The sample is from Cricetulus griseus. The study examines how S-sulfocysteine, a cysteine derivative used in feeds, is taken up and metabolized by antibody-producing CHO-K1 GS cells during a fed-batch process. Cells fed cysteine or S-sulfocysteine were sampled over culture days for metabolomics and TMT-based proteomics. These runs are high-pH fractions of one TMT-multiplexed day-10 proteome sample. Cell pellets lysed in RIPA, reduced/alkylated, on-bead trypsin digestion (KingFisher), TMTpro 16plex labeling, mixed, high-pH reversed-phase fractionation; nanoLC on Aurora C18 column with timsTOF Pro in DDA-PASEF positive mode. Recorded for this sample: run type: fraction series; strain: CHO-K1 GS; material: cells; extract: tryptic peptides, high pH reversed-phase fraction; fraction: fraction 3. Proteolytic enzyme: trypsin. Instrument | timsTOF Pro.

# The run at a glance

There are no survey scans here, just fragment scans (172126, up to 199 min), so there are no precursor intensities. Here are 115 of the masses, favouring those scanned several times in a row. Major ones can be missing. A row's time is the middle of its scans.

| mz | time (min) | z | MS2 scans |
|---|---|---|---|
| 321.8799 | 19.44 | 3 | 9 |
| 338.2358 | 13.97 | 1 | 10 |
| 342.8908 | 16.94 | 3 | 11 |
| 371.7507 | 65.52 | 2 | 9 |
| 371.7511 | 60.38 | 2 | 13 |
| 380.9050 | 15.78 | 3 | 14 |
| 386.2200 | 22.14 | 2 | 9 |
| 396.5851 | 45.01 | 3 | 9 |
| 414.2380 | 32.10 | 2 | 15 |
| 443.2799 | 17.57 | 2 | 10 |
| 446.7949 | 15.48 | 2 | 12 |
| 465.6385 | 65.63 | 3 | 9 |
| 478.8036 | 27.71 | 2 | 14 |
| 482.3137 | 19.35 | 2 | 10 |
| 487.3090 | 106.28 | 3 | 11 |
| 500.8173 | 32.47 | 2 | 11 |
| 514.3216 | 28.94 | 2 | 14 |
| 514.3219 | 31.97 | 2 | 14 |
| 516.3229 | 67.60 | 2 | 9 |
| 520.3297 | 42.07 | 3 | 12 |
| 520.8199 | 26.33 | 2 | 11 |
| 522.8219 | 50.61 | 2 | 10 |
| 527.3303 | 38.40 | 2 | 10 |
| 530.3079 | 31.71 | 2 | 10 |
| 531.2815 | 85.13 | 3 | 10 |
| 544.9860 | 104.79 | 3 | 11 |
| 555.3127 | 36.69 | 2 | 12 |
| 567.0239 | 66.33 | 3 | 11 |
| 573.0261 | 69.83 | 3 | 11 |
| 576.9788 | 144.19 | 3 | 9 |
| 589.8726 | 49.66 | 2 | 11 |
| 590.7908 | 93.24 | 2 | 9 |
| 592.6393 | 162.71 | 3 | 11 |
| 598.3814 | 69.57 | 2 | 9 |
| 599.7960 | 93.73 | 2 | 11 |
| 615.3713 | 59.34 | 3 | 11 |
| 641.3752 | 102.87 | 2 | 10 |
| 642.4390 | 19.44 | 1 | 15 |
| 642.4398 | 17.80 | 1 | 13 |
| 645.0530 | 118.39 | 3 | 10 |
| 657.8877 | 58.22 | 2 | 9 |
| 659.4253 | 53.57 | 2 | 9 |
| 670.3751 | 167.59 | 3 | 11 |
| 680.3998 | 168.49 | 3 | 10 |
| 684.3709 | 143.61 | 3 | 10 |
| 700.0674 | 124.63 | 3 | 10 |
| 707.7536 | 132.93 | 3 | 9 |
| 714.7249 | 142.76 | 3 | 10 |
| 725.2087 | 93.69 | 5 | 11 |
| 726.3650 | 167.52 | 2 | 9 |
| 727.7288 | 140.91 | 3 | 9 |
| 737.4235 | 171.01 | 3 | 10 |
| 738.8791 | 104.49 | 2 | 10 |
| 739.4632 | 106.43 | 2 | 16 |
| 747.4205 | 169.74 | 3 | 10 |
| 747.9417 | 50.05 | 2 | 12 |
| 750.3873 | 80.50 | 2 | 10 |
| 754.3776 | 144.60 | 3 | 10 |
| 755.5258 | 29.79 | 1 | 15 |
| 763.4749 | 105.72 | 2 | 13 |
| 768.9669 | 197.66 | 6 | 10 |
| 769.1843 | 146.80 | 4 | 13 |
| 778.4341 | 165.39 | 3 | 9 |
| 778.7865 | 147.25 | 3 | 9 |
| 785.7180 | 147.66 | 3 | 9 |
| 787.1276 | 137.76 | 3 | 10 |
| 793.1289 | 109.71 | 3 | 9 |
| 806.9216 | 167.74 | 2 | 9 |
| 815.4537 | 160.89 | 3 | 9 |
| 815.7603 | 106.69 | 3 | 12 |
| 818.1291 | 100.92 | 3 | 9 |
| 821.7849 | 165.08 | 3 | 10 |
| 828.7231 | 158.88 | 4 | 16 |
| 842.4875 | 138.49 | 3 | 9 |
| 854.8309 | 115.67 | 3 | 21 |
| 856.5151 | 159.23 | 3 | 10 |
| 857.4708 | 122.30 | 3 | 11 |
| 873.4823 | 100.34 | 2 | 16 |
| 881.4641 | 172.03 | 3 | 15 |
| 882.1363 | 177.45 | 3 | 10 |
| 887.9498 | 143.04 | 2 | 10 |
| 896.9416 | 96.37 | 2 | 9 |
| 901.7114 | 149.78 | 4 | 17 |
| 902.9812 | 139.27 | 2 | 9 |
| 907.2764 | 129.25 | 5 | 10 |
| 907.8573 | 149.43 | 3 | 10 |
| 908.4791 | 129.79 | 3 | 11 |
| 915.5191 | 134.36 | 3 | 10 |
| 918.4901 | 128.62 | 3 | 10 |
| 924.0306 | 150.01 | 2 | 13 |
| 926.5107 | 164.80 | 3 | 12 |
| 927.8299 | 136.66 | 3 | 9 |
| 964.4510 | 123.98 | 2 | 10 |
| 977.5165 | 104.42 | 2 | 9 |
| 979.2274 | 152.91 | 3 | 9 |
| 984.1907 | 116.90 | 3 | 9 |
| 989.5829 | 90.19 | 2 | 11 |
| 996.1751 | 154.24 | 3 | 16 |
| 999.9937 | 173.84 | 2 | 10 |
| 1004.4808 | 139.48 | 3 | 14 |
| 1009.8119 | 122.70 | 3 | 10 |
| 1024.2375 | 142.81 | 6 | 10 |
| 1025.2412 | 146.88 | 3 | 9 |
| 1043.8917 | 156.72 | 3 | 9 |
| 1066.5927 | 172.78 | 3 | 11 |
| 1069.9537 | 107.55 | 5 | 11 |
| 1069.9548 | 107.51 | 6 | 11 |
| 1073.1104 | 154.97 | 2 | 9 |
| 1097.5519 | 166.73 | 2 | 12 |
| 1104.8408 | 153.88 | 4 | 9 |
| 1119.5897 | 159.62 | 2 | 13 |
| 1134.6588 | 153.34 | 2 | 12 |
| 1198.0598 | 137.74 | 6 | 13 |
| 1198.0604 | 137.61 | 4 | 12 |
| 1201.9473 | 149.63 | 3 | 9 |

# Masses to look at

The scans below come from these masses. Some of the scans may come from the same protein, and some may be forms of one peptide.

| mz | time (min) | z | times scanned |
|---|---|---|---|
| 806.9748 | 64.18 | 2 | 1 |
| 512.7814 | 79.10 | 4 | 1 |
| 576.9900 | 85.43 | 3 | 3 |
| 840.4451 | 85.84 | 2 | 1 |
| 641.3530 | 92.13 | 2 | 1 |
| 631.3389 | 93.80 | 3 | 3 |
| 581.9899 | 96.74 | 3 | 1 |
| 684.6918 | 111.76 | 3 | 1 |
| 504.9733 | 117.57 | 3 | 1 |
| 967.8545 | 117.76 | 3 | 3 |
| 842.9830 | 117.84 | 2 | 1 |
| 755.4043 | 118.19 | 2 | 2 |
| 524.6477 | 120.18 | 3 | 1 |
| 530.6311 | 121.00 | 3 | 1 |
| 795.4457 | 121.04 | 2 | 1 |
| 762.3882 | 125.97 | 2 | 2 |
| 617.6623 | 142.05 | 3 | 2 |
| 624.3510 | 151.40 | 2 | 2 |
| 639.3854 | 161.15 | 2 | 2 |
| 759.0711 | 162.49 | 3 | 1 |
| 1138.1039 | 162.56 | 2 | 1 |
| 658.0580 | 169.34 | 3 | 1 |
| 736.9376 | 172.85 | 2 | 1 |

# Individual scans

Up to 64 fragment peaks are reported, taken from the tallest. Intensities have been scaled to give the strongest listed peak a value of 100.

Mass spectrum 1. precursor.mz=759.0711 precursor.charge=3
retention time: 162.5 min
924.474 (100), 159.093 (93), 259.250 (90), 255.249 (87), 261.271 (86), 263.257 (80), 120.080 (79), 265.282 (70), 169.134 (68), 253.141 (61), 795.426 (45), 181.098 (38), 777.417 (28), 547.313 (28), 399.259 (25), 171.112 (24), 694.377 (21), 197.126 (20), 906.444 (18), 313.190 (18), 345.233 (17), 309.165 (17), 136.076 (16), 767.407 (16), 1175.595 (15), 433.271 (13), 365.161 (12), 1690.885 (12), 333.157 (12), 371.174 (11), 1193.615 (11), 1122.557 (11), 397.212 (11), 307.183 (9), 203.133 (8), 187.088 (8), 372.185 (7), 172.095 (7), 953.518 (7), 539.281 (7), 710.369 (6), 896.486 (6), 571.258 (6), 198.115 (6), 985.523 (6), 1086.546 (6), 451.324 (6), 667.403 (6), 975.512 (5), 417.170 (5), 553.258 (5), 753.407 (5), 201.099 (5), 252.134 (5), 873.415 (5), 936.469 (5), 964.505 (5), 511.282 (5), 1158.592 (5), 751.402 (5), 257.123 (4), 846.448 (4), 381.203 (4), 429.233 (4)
Candidates:
* [+304.2071]-QNFTEPTAIQAQGWPVAL - firm
Peaks accounted for: 120.08 Imm-F, 159.09 Imm-W, 257.12 AQG internal, 399.26 y4, 433.27 b1, 511.28 PTAIQ internal, 547.31 b2, 694.38 b3, 753.41 prec-NH3+++, 777.42 b4-H2O, 795.43 b4, 924.47 b5, 1122.56 b7, 1175.60 b8-H2O, 1193.62 b8, 1690.89 b13

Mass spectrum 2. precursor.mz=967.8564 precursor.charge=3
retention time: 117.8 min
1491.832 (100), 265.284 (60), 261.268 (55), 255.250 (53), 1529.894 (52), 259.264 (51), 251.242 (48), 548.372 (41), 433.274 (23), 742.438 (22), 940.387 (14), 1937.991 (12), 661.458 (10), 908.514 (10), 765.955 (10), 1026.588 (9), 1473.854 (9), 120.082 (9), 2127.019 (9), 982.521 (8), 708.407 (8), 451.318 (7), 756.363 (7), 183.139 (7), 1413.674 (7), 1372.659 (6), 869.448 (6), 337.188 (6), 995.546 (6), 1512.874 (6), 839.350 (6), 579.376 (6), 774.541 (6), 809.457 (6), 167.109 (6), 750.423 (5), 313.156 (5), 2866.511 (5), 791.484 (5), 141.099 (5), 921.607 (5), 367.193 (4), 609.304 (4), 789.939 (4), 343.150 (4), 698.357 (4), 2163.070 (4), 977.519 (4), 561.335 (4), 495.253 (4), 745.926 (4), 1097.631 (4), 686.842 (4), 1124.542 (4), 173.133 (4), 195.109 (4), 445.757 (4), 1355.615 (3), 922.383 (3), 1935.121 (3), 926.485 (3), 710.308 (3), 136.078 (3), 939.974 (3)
Candidates:
* [+304.2071]-QPPPDSSEETPPATQNFIIPK[+304.2071] - good
Peaks accounted for: 120.08 Imm-F, 433.27 b1, 451.32 y1, 495.25 PPATQ internal, 548.37 y2, 661.46 y3, 708.41 y10-NH3++, 774.54 y4, 921.61 y5, 926.49 b6, 1124.54 b8-H2O, 1355.62 b10-NH3, 1372.66 b10, 1512.87 y11-NH3, 1529.89 y11

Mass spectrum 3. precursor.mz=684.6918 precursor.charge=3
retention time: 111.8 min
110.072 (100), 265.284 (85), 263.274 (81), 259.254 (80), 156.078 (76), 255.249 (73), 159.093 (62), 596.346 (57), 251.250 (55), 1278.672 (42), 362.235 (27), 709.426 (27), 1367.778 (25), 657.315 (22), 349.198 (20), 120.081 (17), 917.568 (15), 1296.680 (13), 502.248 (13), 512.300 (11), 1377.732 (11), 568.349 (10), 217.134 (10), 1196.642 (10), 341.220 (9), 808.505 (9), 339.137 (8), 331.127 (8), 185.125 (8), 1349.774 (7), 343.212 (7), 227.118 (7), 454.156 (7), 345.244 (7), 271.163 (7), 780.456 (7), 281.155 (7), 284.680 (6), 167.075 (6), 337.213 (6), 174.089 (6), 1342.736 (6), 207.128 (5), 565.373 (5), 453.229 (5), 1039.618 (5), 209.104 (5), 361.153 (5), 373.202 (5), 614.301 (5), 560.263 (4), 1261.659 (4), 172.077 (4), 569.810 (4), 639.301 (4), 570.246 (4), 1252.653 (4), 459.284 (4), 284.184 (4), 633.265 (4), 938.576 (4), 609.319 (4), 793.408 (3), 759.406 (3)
Candidates:
* [+304.2071]-GPHLVQSDGTVPFWAH - firm
Peaks accounted for: 110.07 Imm-H, 120.08 Imm-F, 156.08 y1, 159.09 Imm-W, 209.10 y2-H2O, 227.12 y2, 331.13 QSD internal, 341.22 LVQ internal, 362.24 b1, 459.28 b2, 502.25 PFWA internal, 512.30 b7++, 560.26 y4, 568.35 a3, 569.81 b8++, 596.35 b3, 657.32 y5, 709.43 b4, 808.51 b5, 1278.67 b10-H2O, 1296.68 b10, 1377.73 b11-H2O

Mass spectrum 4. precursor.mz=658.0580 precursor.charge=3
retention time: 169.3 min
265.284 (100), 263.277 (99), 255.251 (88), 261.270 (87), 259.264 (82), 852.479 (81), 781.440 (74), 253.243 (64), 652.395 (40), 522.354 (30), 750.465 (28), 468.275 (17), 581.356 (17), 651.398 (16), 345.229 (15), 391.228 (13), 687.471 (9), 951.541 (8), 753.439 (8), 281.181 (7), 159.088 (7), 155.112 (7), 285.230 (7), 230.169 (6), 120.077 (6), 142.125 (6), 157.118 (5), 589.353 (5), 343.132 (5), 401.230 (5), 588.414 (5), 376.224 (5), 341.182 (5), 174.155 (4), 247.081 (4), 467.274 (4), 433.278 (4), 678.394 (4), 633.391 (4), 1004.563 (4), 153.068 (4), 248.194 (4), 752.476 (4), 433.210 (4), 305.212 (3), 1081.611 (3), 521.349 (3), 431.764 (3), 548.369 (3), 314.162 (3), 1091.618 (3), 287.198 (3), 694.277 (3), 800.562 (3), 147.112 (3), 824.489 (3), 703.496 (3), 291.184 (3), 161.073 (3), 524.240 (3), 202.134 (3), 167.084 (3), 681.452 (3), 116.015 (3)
Candidates:
* [+304.2071]-YIAEAVASIVEAK[+304.2071] - firm
Peaks accounted for: 305.21 whole tag, 467.27 y6-NH3++, 468.28 b1, 522.35 y2, 581.36 b2, 633.39 y3-H2O, 651.40 y3, 652.40 b3, 750.47 y4, 753.44 a4, 781.44 b4, 852.48 b5, 951.54 b6, 1004.56 b7-H2O

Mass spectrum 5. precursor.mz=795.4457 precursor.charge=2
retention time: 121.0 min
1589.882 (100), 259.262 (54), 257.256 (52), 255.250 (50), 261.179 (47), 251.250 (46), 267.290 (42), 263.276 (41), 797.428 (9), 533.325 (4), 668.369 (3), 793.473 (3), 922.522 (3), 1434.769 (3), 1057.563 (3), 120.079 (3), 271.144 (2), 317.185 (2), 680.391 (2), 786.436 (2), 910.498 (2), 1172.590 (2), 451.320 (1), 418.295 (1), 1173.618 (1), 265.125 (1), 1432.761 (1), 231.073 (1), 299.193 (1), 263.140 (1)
Candidates:
* [+304.2071]-IDFLEC[+57.0215]GK[+304.2071] - good
Peaks accounted for: 120.08 Imm-F, 418.30 b1, 451.32 y1, 533.33 b2, 668.37 y3, 680.39 b3, 786.44 prec-H2O++, 793.47 b4, 910.50 y5, 922.52 b5, 1057.56 y6, 1172.59 y7, 1589.88 prec

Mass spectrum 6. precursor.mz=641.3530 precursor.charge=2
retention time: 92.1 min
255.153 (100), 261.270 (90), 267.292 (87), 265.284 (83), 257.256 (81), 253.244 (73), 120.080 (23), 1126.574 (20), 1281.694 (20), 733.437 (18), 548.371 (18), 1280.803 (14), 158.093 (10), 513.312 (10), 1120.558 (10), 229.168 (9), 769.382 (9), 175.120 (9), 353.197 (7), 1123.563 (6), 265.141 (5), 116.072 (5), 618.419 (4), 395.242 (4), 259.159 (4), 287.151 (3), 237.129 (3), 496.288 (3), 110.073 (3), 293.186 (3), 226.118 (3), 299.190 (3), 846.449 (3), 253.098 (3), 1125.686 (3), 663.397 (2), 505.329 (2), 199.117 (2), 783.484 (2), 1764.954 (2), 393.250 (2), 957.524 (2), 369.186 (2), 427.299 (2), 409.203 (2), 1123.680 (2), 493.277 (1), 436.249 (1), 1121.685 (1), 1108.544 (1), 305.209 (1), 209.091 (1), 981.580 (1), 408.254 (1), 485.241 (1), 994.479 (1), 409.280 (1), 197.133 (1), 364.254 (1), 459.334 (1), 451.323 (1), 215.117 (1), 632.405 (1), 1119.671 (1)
Candidates:
* [+304.2071]-MGFEPQIR - tentative
Peaks accounted for: 120.08 Imm-F, 158.09 y1-NH3, 175.12 y1, 408.25 a1, 436.25 b1, 493.28 b2, 496.29 y4-NH3, 513.31 y4, 769.38 b4, 846.45 y7, 994.48 b6, 1281.69 prec

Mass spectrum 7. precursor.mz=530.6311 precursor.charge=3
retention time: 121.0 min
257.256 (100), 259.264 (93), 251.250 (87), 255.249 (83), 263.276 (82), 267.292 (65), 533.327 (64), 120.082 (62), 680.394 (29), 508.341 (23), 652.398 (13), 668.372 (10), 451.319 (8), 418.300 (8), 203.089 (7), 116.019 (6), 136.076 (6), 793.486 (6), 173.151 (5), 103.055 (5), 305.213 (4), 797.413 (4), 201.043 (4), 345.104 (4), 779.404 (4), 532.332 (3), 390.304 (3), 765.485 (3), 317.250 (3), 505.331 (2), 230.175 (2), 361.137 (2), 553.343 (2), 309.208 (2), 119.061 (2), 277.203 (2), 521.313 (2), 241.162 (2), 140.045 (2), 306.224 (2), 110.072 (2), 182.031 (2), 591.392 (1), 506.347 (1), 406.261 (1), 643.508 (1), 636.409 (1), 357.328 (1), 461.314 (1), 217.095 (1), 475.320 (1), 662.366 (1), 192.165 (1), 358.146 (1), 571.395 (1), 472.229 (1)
The same neutral mass as scan 5, at another charge and at about the same time. Shared peaks include scan 5's b1, b2, b3, b4, y1 and y3.
Candidates:
* [+304.2071]-IDFLEC[+57.0215]GK[+304.2071] - firm
Peaks accounted for: 120.08 Imm-F, 305.21 whole tag, 390.30 a1, 418.30 b1, 451.32 y1, 505.33 a2, 508.34 y2, 533.33 b2, 652.40 a3, 668.37 y3, 680.39 b3, 765.49 a4, 779.40 y4-H2O, 793.49 b4, 797.41 y4

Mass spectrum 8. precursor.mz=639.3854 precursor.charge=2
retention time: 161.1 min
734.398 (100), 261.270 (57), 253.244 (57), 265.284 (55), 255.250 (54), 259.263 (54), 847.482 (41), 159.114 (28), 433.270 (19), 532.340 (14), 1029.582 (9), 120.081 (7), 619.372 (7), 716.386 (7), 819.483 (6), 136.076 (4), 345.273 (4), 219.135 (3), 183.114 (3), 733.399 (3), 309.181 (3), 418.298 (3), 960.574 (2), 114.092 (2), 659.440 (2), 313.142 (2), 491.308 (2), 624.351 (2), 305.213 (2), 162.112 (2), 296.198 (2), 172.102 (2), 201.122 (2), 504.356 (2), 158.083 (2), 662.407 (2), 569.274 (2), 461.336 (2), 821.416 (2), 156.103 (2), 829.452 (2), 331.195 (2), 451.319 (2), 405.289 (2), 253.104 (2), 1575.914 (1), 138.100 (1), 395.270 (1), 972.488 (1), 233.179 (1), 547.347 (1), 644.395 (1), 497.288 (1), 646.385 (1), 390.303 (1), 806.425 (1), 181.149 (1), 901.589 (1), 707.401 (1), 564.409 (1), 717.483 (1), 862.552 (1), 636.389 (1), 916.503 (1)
Candidates:
* [+304.2071]-QVSDLISVL - good
Peaks accounted for: 114.09 y1-H2O, 305.21 whole tag, 433.27 b1, 532.34 b2, 619.37 b3, 716.39 b4-H2O, 734.40 b4, 819.48 a5, 847.48 b5, 960.57 b6, 1029.58 b7-H2O

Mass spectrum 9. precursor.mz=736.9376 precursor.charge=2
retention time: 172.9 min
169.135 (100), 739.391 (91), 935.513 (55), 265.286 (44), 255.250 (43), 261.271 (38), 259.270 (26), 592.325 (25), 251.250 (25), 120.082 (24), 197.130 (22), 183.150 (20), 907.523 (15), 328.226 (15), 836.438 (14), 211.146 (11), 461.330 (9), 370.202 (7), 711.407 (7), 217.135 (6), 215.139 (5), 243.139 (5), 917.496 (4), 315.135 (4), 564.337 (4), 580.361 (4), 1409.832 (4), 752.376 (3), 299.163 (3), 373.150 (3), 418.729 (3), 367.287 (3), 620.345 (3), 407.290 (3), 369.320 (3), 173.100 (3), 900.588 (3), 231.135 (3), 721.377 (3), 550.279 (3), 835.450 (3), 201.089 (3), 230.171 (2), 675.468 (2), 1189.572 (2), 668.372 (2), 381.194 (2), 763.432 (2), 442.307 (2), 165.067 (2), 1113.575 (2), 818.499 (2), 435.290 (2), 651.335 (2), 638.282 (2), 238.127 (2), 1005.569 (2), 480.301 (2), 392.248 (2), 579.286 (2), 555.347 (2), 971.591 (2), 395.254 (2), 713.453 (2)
Candidates: unassigned

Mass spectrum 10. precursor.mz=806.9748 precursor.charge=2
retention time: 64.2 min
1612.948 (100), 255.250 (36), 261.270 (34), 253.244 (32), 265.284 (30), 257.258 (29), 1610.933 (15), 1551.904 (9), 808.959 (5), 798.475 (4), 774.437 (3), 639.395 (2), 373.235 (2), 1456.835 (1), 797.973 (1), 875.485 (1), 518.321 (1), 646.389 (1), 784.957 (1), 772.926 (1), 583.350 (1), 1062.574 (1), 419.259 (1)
Candidates:
* [+304.2071]-NVQQTVSTK[+304.2071] - good
Peaks accounted for: 419.26 b1, 518.32 b2, 639.40 y3, 774.44 b4, 797.97 prec-H2O++, 875.49 b5, 1612.95 prec

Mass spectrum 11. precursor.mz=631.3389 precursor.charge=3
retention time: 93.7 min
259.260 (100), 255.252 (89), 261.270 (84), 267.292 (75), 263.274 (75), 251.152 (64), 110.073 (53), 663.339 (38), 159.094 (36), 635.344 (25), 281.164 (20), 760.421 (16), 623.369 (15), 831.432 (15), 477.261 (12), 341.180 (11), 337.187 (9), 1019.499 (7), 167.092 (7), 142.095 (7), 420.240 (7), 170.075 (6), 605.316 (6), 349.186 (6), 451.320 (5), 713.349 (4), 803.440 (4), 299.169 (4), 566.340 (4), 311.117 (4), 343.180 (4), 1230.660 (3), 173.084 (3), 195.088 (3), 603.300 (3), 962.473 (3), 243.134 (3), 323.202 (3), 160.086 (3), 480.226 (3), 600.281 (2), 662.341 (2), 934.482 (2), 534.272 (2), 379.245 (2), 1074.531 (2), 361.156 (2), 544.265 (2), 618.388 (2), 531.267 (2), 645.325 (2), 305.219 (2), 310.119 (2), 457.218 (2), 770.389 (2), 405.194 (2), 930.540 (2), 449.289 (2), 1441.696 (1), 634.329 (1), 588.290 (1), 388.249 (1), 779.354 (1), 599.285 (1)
Candidates:
* [+304.2071]-DGWPAMGIHGDK[+304.2071] - firm
Peaks accounted for: 110.07 Imm-H, 159.09 Imm-W, 420.24 b1, 451.32 y1, 477.26 b2, 566.34 y2, 623.37 y3, 635.34 a3, 645.33 b3-H2O, 663.34 b3, 760.42 y4, 803.44 a5, 831.43 b5, 930.54 y6, 934.48 a6, 962.47 b6, 1019.50 b7, 1441.70 b11

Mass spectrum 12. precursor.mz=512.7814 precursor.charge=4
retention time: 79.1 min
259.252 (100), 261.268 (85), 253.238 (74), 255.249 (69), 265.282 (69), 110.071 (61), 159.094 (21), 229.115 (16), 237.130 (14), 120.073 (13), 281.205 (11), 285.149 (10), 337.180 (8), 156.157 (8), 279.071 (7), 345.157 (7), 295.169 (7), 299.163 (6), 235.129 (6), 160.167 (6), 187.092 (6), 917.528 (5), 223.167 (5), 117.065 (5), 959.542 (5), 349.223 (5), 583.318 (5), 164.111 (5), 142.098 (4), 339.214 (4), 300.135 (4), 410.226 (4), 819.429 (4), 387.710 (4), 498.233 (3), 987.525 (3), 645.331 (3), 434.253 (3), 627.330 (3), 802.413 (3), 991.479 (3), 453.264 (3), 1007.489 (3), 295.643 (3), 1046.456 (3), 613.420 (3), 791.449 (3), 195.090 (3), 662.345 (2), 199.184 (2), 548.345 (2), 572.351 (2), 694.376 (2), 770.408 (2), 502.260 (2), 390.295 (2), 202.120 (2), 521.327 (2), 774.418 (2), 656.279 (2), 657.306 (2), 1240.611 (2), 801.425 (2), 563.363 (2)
Candidates:
* [+304.2071]-RDGWPAMGIHGDK[+304.2071] - tentative
Peaks accounted for: 110.07 Imm-H, 159.09 Imm-W, 410.23 b4++, 548.35 a2, 791.45 a4, 801.43 b4-H2O, 802.41 b4-NH3, 819.43 b4, 959.54 a6, 987.53 b6

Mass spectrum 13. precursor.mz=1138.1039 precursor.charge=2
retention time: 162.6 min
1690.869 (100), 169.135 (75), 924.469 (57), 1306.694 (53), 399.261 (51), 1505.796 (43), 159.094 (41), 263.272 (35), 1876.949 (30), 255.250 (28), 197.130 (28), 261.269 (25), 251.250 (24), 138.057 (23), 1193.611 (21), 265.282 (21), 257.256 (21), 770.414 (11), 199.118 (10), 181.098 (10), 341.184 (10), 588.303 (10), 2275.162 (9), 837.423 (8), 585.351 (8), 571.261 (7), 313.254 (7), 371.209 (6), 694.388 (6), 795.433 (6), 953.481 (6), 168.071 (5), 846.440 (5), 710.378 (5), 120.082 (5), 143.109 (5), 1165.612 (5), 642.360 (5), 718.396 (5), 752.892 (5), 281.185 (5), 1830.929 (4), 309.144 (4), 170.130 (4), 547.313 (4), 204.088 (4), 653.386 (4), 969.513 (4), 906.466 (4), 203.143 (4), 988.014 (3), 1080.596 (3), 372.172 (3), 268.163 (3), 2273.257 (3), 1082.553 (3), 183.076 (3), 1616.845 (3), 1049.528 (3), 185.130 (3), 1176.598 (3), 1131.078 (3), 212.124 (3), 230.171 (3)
Same neutral mass as scan 1, at another charge and at about the same time. The peaks in common include scan 1's b2, b3, b4, b5, b8, b13 and y4.
Candidates:
* [+304.2071]-QNFTEPTAIQAQGWPVAL - firm
Peaks accounted for: 120.08 Imm-F, 159.09 Imm-W, 169.14 PV-CO internal, 185.13 y2-H2O, 197.13 PV internal, 203.14 y2, 268.16 PVA internal, 399.26 y4, 547.31 b2, 585.35 y5, 642.36 y6, 694.39 b3, 770.41 y7, 795.43 b4, 906.47 b5-H2O, 924.47 b5, 969.51 y9, 1165.61 a8, 1176.60 b8-NH3, 1193.61 b8, 1306.69 b9, 1505.80 b11, 1616.85 b12-NH3, 1690.87 b13, 1876.95 b14

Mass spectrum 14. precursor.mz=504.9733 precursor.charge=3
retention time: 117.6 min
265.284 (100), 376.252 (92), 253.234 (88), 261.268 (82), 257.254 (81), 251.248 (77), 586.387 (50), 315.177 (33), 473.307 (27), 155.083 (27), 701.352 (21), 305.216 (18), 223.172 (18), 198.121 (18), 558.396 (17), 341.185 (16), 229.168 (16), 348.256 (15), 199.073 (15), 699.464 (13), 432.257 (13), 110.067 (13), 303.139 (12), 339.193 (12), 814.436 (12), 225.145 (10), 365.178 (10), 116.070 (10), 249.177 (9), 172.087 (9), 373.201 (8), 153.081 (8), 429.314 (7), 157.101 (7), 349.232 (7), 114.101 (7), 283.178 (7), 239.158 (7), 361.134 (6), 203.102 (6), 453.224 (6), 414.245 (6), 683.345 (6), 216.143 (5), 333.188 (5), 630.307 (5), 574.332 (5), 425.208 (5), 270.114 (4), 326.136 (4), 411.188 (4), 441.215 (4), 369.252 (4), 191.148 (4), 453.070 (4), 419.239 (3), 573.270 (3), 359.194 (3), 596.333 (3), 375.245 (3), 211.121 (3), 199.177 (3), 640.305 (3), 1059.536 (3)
Candidates: unknown

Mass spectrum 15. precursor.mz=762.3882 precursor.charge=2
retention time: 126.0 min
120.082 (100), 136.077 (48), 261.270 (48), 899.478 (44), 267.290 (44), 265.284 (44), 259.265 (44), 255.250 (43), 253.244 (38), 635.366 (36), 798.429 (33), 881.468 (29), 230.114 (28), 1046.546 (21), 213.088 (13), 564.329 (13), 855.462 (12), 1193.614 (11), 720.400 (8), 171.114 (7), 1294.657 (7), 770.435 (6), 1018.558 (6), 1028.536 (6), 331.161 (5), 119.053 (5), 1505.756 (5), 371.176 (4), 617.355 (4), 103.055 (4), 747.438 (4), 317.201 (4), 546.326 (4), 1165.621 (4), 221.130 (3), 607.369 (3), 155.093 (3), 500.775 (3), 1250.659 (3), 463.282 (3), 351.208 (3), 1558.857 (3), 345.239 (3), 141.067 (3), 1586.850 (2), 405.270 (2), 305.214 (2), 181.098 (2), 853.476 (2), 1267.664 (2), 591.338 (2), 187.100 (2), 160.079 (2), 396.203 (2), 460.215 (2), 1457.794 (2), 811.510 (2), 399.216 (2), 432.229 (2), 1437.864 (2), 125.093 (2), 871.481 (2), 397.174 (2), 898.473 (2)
Candidates:
* [+304.2071]-TGTAYTFFTPN - firm
Peaks accounted for: 120.08 Imm-F, 136.08 Imm-Y, 213.09 y2-NH3, 230.11 y2, 305.21 whole tag, 331.16 y3, 460.22 y4-H2O, 463.28 b2, 564.33 b3, 607.37 a4, 617.36 b4-H2O, 635.37 b4, 770.44 a5, 798.43 b5, 871.48 a6, 881.47 b6-H2O, 899.48 b6, 1028.54 b7-H2O, 1046.55 b7, 1165.62 a8, 1193.61 b8, 1294.66 b9

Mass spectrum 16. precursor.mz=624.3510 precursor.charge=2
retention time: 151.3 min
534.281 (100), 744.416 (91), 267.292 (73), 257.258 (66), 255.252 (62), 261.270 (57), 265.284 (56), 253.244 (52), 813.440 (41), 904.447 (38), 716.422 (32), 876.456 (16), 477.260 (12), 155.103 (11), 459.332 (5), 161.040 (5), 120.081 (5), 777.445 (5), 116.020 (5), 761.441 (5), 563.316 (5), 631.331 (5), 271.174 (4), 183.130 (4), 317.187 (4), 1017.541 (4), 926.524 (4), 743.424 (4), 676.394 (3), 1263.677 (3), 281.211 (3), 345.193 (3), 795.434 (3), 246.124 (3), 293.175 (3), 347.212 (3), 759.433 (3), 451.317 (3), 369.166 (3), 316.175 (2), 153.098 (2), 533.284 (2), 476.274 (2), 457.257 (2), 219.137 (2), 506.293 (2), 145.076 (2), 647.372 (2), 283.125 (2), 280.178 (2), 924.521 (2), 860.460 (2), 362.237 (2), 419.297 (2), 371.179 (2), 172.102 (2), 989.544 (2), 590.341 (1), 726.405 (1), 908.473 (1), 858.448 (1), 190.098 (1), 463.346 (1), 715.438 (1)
Candidates:
* [+304.2071]-GDGPIC[+57.0215]LVL - firm
Peaks accounted for: 362.24 b1, 477.26 b2, 534.28 b3, 631.33 b4, 716.42 a5, 726.41 b5-H2O, 744.42 b5, 876.46 a6, 904.45 b6

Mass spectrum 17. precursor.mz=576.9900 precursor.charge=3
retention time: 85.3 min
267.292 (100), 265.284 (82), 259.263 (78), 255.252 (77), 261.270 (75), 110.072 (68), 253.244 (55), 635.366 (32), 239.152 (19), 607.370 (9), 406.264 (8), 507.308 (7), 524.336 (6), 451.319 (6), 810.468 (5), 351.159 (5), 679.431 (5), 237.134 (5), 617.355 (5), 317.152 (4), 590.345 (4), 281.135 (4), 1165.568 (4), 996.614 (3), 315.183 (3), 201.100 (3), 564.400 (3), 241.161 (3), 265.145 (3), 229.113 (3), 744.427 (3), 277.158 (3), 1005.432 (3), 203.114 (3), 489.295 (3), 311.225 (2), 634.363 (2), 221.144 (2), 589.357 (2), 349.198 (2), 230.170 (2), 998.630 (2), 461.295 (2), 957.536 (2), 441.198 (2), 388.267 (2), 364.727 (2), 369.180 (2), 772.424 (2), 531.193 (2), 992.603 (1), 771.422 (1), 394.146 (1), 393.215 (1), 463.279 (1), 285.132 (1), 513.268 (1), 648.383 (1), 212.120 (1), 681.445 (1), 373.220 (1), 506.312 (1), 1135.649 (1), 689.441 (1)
Candidates:
* [+304.2071]-TTQHFMDIK[+304.2071] - firm
Peaks accounted for: 110.07 Imm-H, 406.26 b1, 451.32 y1, 489.30 b2-H2O, 507.31 b2, 564.40 y2, 607.37 a3, 617.36 b3-H2O, 635.37 b3, 679.43 y3, 744.43 a4, 772.42 b4, 810.47 y4, 957.54 y5, 1165.57 b7

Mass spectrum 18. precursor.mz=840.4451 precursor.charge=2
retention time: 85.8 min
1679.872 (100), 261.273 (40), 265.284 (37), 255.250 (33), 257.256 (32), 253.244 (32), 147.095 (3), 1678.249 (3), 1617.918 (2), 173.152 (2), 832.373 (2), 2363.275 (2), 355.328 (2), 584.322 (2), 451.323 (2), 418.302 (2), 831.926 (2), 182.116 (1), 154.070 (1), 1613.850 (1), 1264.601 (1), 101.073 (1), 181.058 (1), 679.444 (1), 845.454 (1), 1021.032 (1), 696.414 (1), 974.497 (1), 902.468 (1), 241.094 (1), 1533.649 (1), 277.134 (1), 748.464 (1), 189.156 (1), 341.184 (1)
Candidates:
* [+304.2071]-LC[+57.0215]QEC[+57.0215]SFK[+304.2071] - good
Peaks accounted for: 418.30 b1, 451.32 y1, 831.93 prec-NH3++, 845.45 y4, 974.50 y5, 1679.87 prec

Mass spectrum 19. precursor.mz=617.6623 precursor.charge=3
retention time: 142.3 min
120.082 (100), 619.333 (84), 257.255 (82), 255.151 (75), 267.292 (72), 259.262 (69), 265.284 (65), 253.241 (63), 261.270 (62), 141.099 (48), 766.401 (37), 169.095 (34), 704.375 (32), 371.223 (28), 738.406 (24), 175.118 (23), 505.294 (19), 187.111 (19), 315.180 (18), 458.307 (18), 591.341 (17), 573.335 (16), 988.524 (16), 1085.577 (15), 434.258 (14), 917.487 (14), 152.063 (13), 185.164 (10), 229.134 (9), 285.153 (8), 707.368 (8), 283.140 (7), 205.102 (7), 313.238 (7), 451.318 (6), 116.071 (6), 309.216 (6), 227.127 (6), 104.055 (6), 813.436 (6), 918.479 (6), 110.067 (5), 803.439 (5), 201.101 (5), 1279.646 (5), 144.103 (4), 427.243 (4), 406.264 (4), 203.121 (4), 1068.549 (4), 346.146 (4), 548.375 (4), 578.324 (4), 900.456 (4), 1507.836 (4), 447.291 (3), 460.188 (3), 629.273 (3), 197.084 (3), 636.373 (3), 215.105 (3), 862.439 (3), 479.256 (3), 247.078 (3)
Candidates:
* [+304.2071]-EANFPANVMDVIAR - firm
Peaks accounted for: 104.06 Imm-M, 120.08 Imm-F, 175.12 y1, 283.14 PAN internal, 285.15 ANV internal, 406.26 a1, 434.26 b1, 458.31 y4, 460.19 NVMD internal, 505.29 b2, 573.34 y5, 591.34 a3, 619.33 b3, 704.38 y6, 738.41 a4, 766.40 b4, 803.44 y7, 900.46 y8-NH3, 917.49 y8, 988.52 y9, 1068.55 y10-NH3, 1085.58 y10

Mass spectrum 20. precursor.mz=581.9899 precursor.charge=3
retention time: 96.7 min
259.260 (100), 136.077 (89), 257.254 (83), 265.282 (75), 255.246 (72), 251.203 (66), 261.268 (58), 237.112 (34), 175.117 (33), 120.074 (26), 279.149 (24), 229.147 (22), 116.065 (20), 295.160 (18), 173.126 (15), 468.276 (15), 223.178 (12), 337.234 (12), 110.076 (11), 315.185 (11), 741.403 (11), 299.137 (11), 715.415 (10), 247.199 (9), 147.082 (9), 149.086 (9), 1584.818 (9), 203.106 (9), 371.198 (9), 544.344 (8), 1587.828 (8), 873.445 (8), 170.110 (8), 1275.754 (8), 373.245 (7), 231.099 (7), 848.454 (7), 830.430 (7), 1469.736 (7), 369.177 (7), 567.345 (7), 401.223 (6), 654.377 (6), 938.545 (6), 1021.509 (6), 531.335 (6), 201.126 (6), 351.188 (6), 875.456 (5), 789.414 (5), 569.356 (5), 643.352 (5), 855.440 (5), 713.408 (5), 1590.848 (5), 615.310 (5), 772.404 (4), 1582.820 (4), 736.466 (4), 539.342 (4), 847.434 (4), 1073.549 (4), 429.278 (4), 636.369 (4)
Candidates:
* [+304.2071]-YVSSLTEEISRR - firm
Peaks accounted for: 136.08 Imm-Y, 175.12 y1, 401.22 y3-NH3, 468.28 b1, 531.34 y4, 539.34 a2, 567.35 b2, 636.37 b3-H2O, 643.35 y5-NH3, 654.38 b3, 713.41 a4, 741.40 b4, 789.41 y6, 873.45 y7-NH3, 1073.55 y9-NH3

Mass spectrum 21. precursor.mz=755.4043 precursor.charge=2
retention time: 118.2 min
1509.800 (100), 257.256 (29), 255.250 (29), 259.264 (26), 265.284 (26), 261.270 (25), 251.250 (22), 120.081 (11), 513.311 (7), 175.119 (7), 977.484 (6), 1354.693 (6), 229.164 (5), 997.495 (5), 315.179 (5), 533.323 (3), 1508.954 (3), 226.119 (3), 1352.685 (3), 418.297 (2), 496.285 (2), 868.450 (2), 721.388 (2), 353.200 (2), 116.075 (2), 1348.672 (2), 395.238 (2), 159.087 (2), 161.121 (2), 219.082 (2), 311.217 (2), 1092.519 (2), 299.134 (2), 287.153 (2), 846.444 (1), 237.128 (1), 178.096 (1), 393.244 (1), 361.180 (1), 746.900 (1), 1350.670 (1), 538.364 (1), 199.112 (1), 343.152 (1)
Candidates:
* [+304.2071]-LDMGFEPQIR - good
Peaks accounted for: 120.08 Imm-F, 175.12 y1, 418.30 b1, 496.29 y4-NH3, 513.31 y4, 533.32 b2, 721.39 b4, 746.90 prec-NH3++, 846.44 y7, 868.45 b5, 977.48 y8, 997.50 b6, 1092.52 y9, 1509.80 prec

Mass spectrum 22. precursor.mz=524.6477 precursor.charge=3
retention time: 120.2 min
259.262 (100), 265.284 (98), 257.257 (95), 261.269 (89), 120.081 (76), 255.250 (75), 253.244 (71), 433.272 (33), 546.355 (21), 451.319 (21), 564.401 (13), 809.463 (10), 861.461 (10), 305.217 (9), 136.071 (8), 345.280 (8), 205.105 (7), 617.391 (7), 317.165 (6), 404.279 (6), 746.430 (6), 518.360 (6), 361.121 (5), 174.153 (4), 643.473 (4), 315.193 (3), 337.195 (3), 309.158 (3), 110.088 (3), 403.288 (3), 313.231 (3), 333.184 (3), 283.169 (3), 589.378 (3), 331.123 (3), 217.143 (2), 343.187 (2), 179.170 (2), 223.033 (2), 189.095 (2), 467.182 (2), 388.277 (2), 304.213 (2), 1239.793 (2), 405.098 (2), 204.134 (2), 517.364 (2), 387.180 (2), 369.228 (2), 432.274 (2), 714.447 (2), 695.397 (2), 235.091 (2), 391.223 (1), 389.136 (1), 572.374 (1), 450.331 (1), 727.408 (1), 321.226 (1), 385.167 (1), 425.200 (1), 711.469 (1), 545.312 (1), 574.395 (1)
Candidates:
* [+304.2071]-QLAEDFLK[+304.2071] - good
Peaks accounted for: 120.08 Imm-F, 433.27 b1, 451.32 y1, 518.36 a2, 546.36 b2, 564.40 y2, 617.39 b3, 711.47 y3, 746.43 b4, 809.46 y4-NH3, 861.46 b5

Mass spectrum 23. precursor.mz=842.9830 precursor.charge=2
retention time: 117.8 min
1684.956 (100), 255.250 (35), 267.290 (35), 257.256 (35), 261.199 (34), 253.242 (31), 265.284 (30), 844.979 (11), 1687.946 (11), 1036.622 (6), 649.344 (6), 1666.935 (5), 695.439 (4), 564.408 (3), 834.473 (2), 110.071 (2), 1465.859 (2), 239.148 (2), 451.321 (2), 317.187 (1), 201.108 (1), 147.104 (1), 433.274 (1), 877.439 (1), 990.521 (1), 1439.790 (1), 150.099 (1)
Candidates:
* [+304.2071]-QTDPMIMLK[+304.2071] - good
Peaks accounted for: 433.27 b1, 451.32 y1, 564.41 y2, 649.34 b3, 695.44 y3, 834.47 prec-NH3++, 877.44 b5, 990.52 b6, 1036.62 y6, 1684.96 prec

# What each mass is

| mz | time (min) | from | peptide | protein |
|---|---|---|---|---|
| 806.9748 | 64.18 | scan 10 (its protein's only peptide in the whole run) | [+304.2071]-NVQQTVSTK[+304.2071] | Med6 (rests on one peptide) |
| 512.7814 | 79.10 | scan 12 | [+304.2071]-RDGWPAMGIHGDK[+304.2071] (uncertain) | Ddx5, if the peptide is right |
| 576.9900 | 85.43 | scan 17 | [+304.2071]-TTQHFMDIK[+304.2071] | Lman1 |
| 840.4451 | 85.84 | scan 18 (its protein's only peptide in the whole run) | [+304.2071]-LC[+57.0215]QEC[+57.0215]SFK[+304.2071] | Protein FRA10AC1 homolog isoform X1 (A0A9J7JKU2) (rests on one peptide) |
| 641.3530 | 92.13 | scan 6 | [+304.2071]-MGFEPQIR (uncertain) | Ddx5, if the peptide is right |
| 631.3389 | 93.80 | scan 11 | [+304.2071]-DGWPAMGIHGDK[+304.2071] | Ddx5 |
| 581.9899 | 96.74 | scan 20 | [+304.2071]-YVSSLTEEISRR | Lman1 |
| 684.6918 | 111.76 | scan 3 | [+304.2071]-GPHLVQSDGTVPFWAH | Lman1 |
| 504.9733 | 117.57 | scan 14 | unknown | - |
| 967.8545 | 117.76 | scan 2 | [+304.2071]-QPPPDSSEETPPATQNFIIPK[+304.2071] | Ptpa |
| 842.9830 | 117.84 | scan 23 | [+304.2071]-QTDPMIMLK[+304.2071] | SMU1 |
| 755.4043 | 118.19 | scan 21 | [+304.2071]-LDMGFEPQIR | Ddx5 |
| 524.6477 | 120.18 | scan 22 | [+304.2071]-QLAEDFLK[+304.2071] | Ddx5 |
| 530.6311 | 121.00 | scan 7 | [+304.2071]-IDFLEC[+57.0215]GK[+304.2071] | Ddx5 |
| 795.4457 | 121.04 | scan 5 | [+304.2071]-IDFLEC[+57.0215]GK[+304.2071] | Ddx5 |
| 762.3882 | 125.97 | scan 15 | [+304.2071]-TGTAYTFFTPN | Ddx5 |
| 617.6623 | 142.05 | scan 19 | [+304.2071]-EANFPANVMDVIAR | Ddx5 |
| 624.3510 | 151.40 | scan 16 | [+304.2071]-GDGPIC[+57.0215]LVL | Ddx5 |
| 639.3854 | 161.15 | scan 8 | [+304.2071]-QVSDLISVL | Ddx5 |
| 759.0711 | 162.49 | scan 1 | [+304.2071]-QNFTEPTAIQAQGWPVAL | Ddx5 |
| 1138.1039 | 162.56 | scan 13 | [+304.2071]-QNFTEPTAIQAQGWPVAL | Ddx5 |
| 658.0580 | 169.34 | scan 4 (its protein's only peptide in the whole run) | [+304.2071]-YIAEAVASIVEAK[+304.2071] | Upf2 (rests on one peptide) |
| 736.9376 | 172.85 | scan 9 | unknown | - |

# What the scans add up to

- Scans 1, 5, 7, 8, 11, 13, 15, 16, 19, 21 and 22: 9 peptides of Probable ATP-dependent RNA helicase DDX5 (Ddx5, G3HCT4). These scans cover residues 98-129, 165-173, 229-236, 254-263, 288-295, 364-375, 438-448 and 452-460 of its 615 residues. Scans 6 and 12 may belong here too.
- Scans 3, 17 and 20: 3 peptides of Lectin, mannose-binding, 1 (Lman1, A0A8C2LZ98). These scans cover residues 62-77, 370-381 and 439-447 of its 517 residues.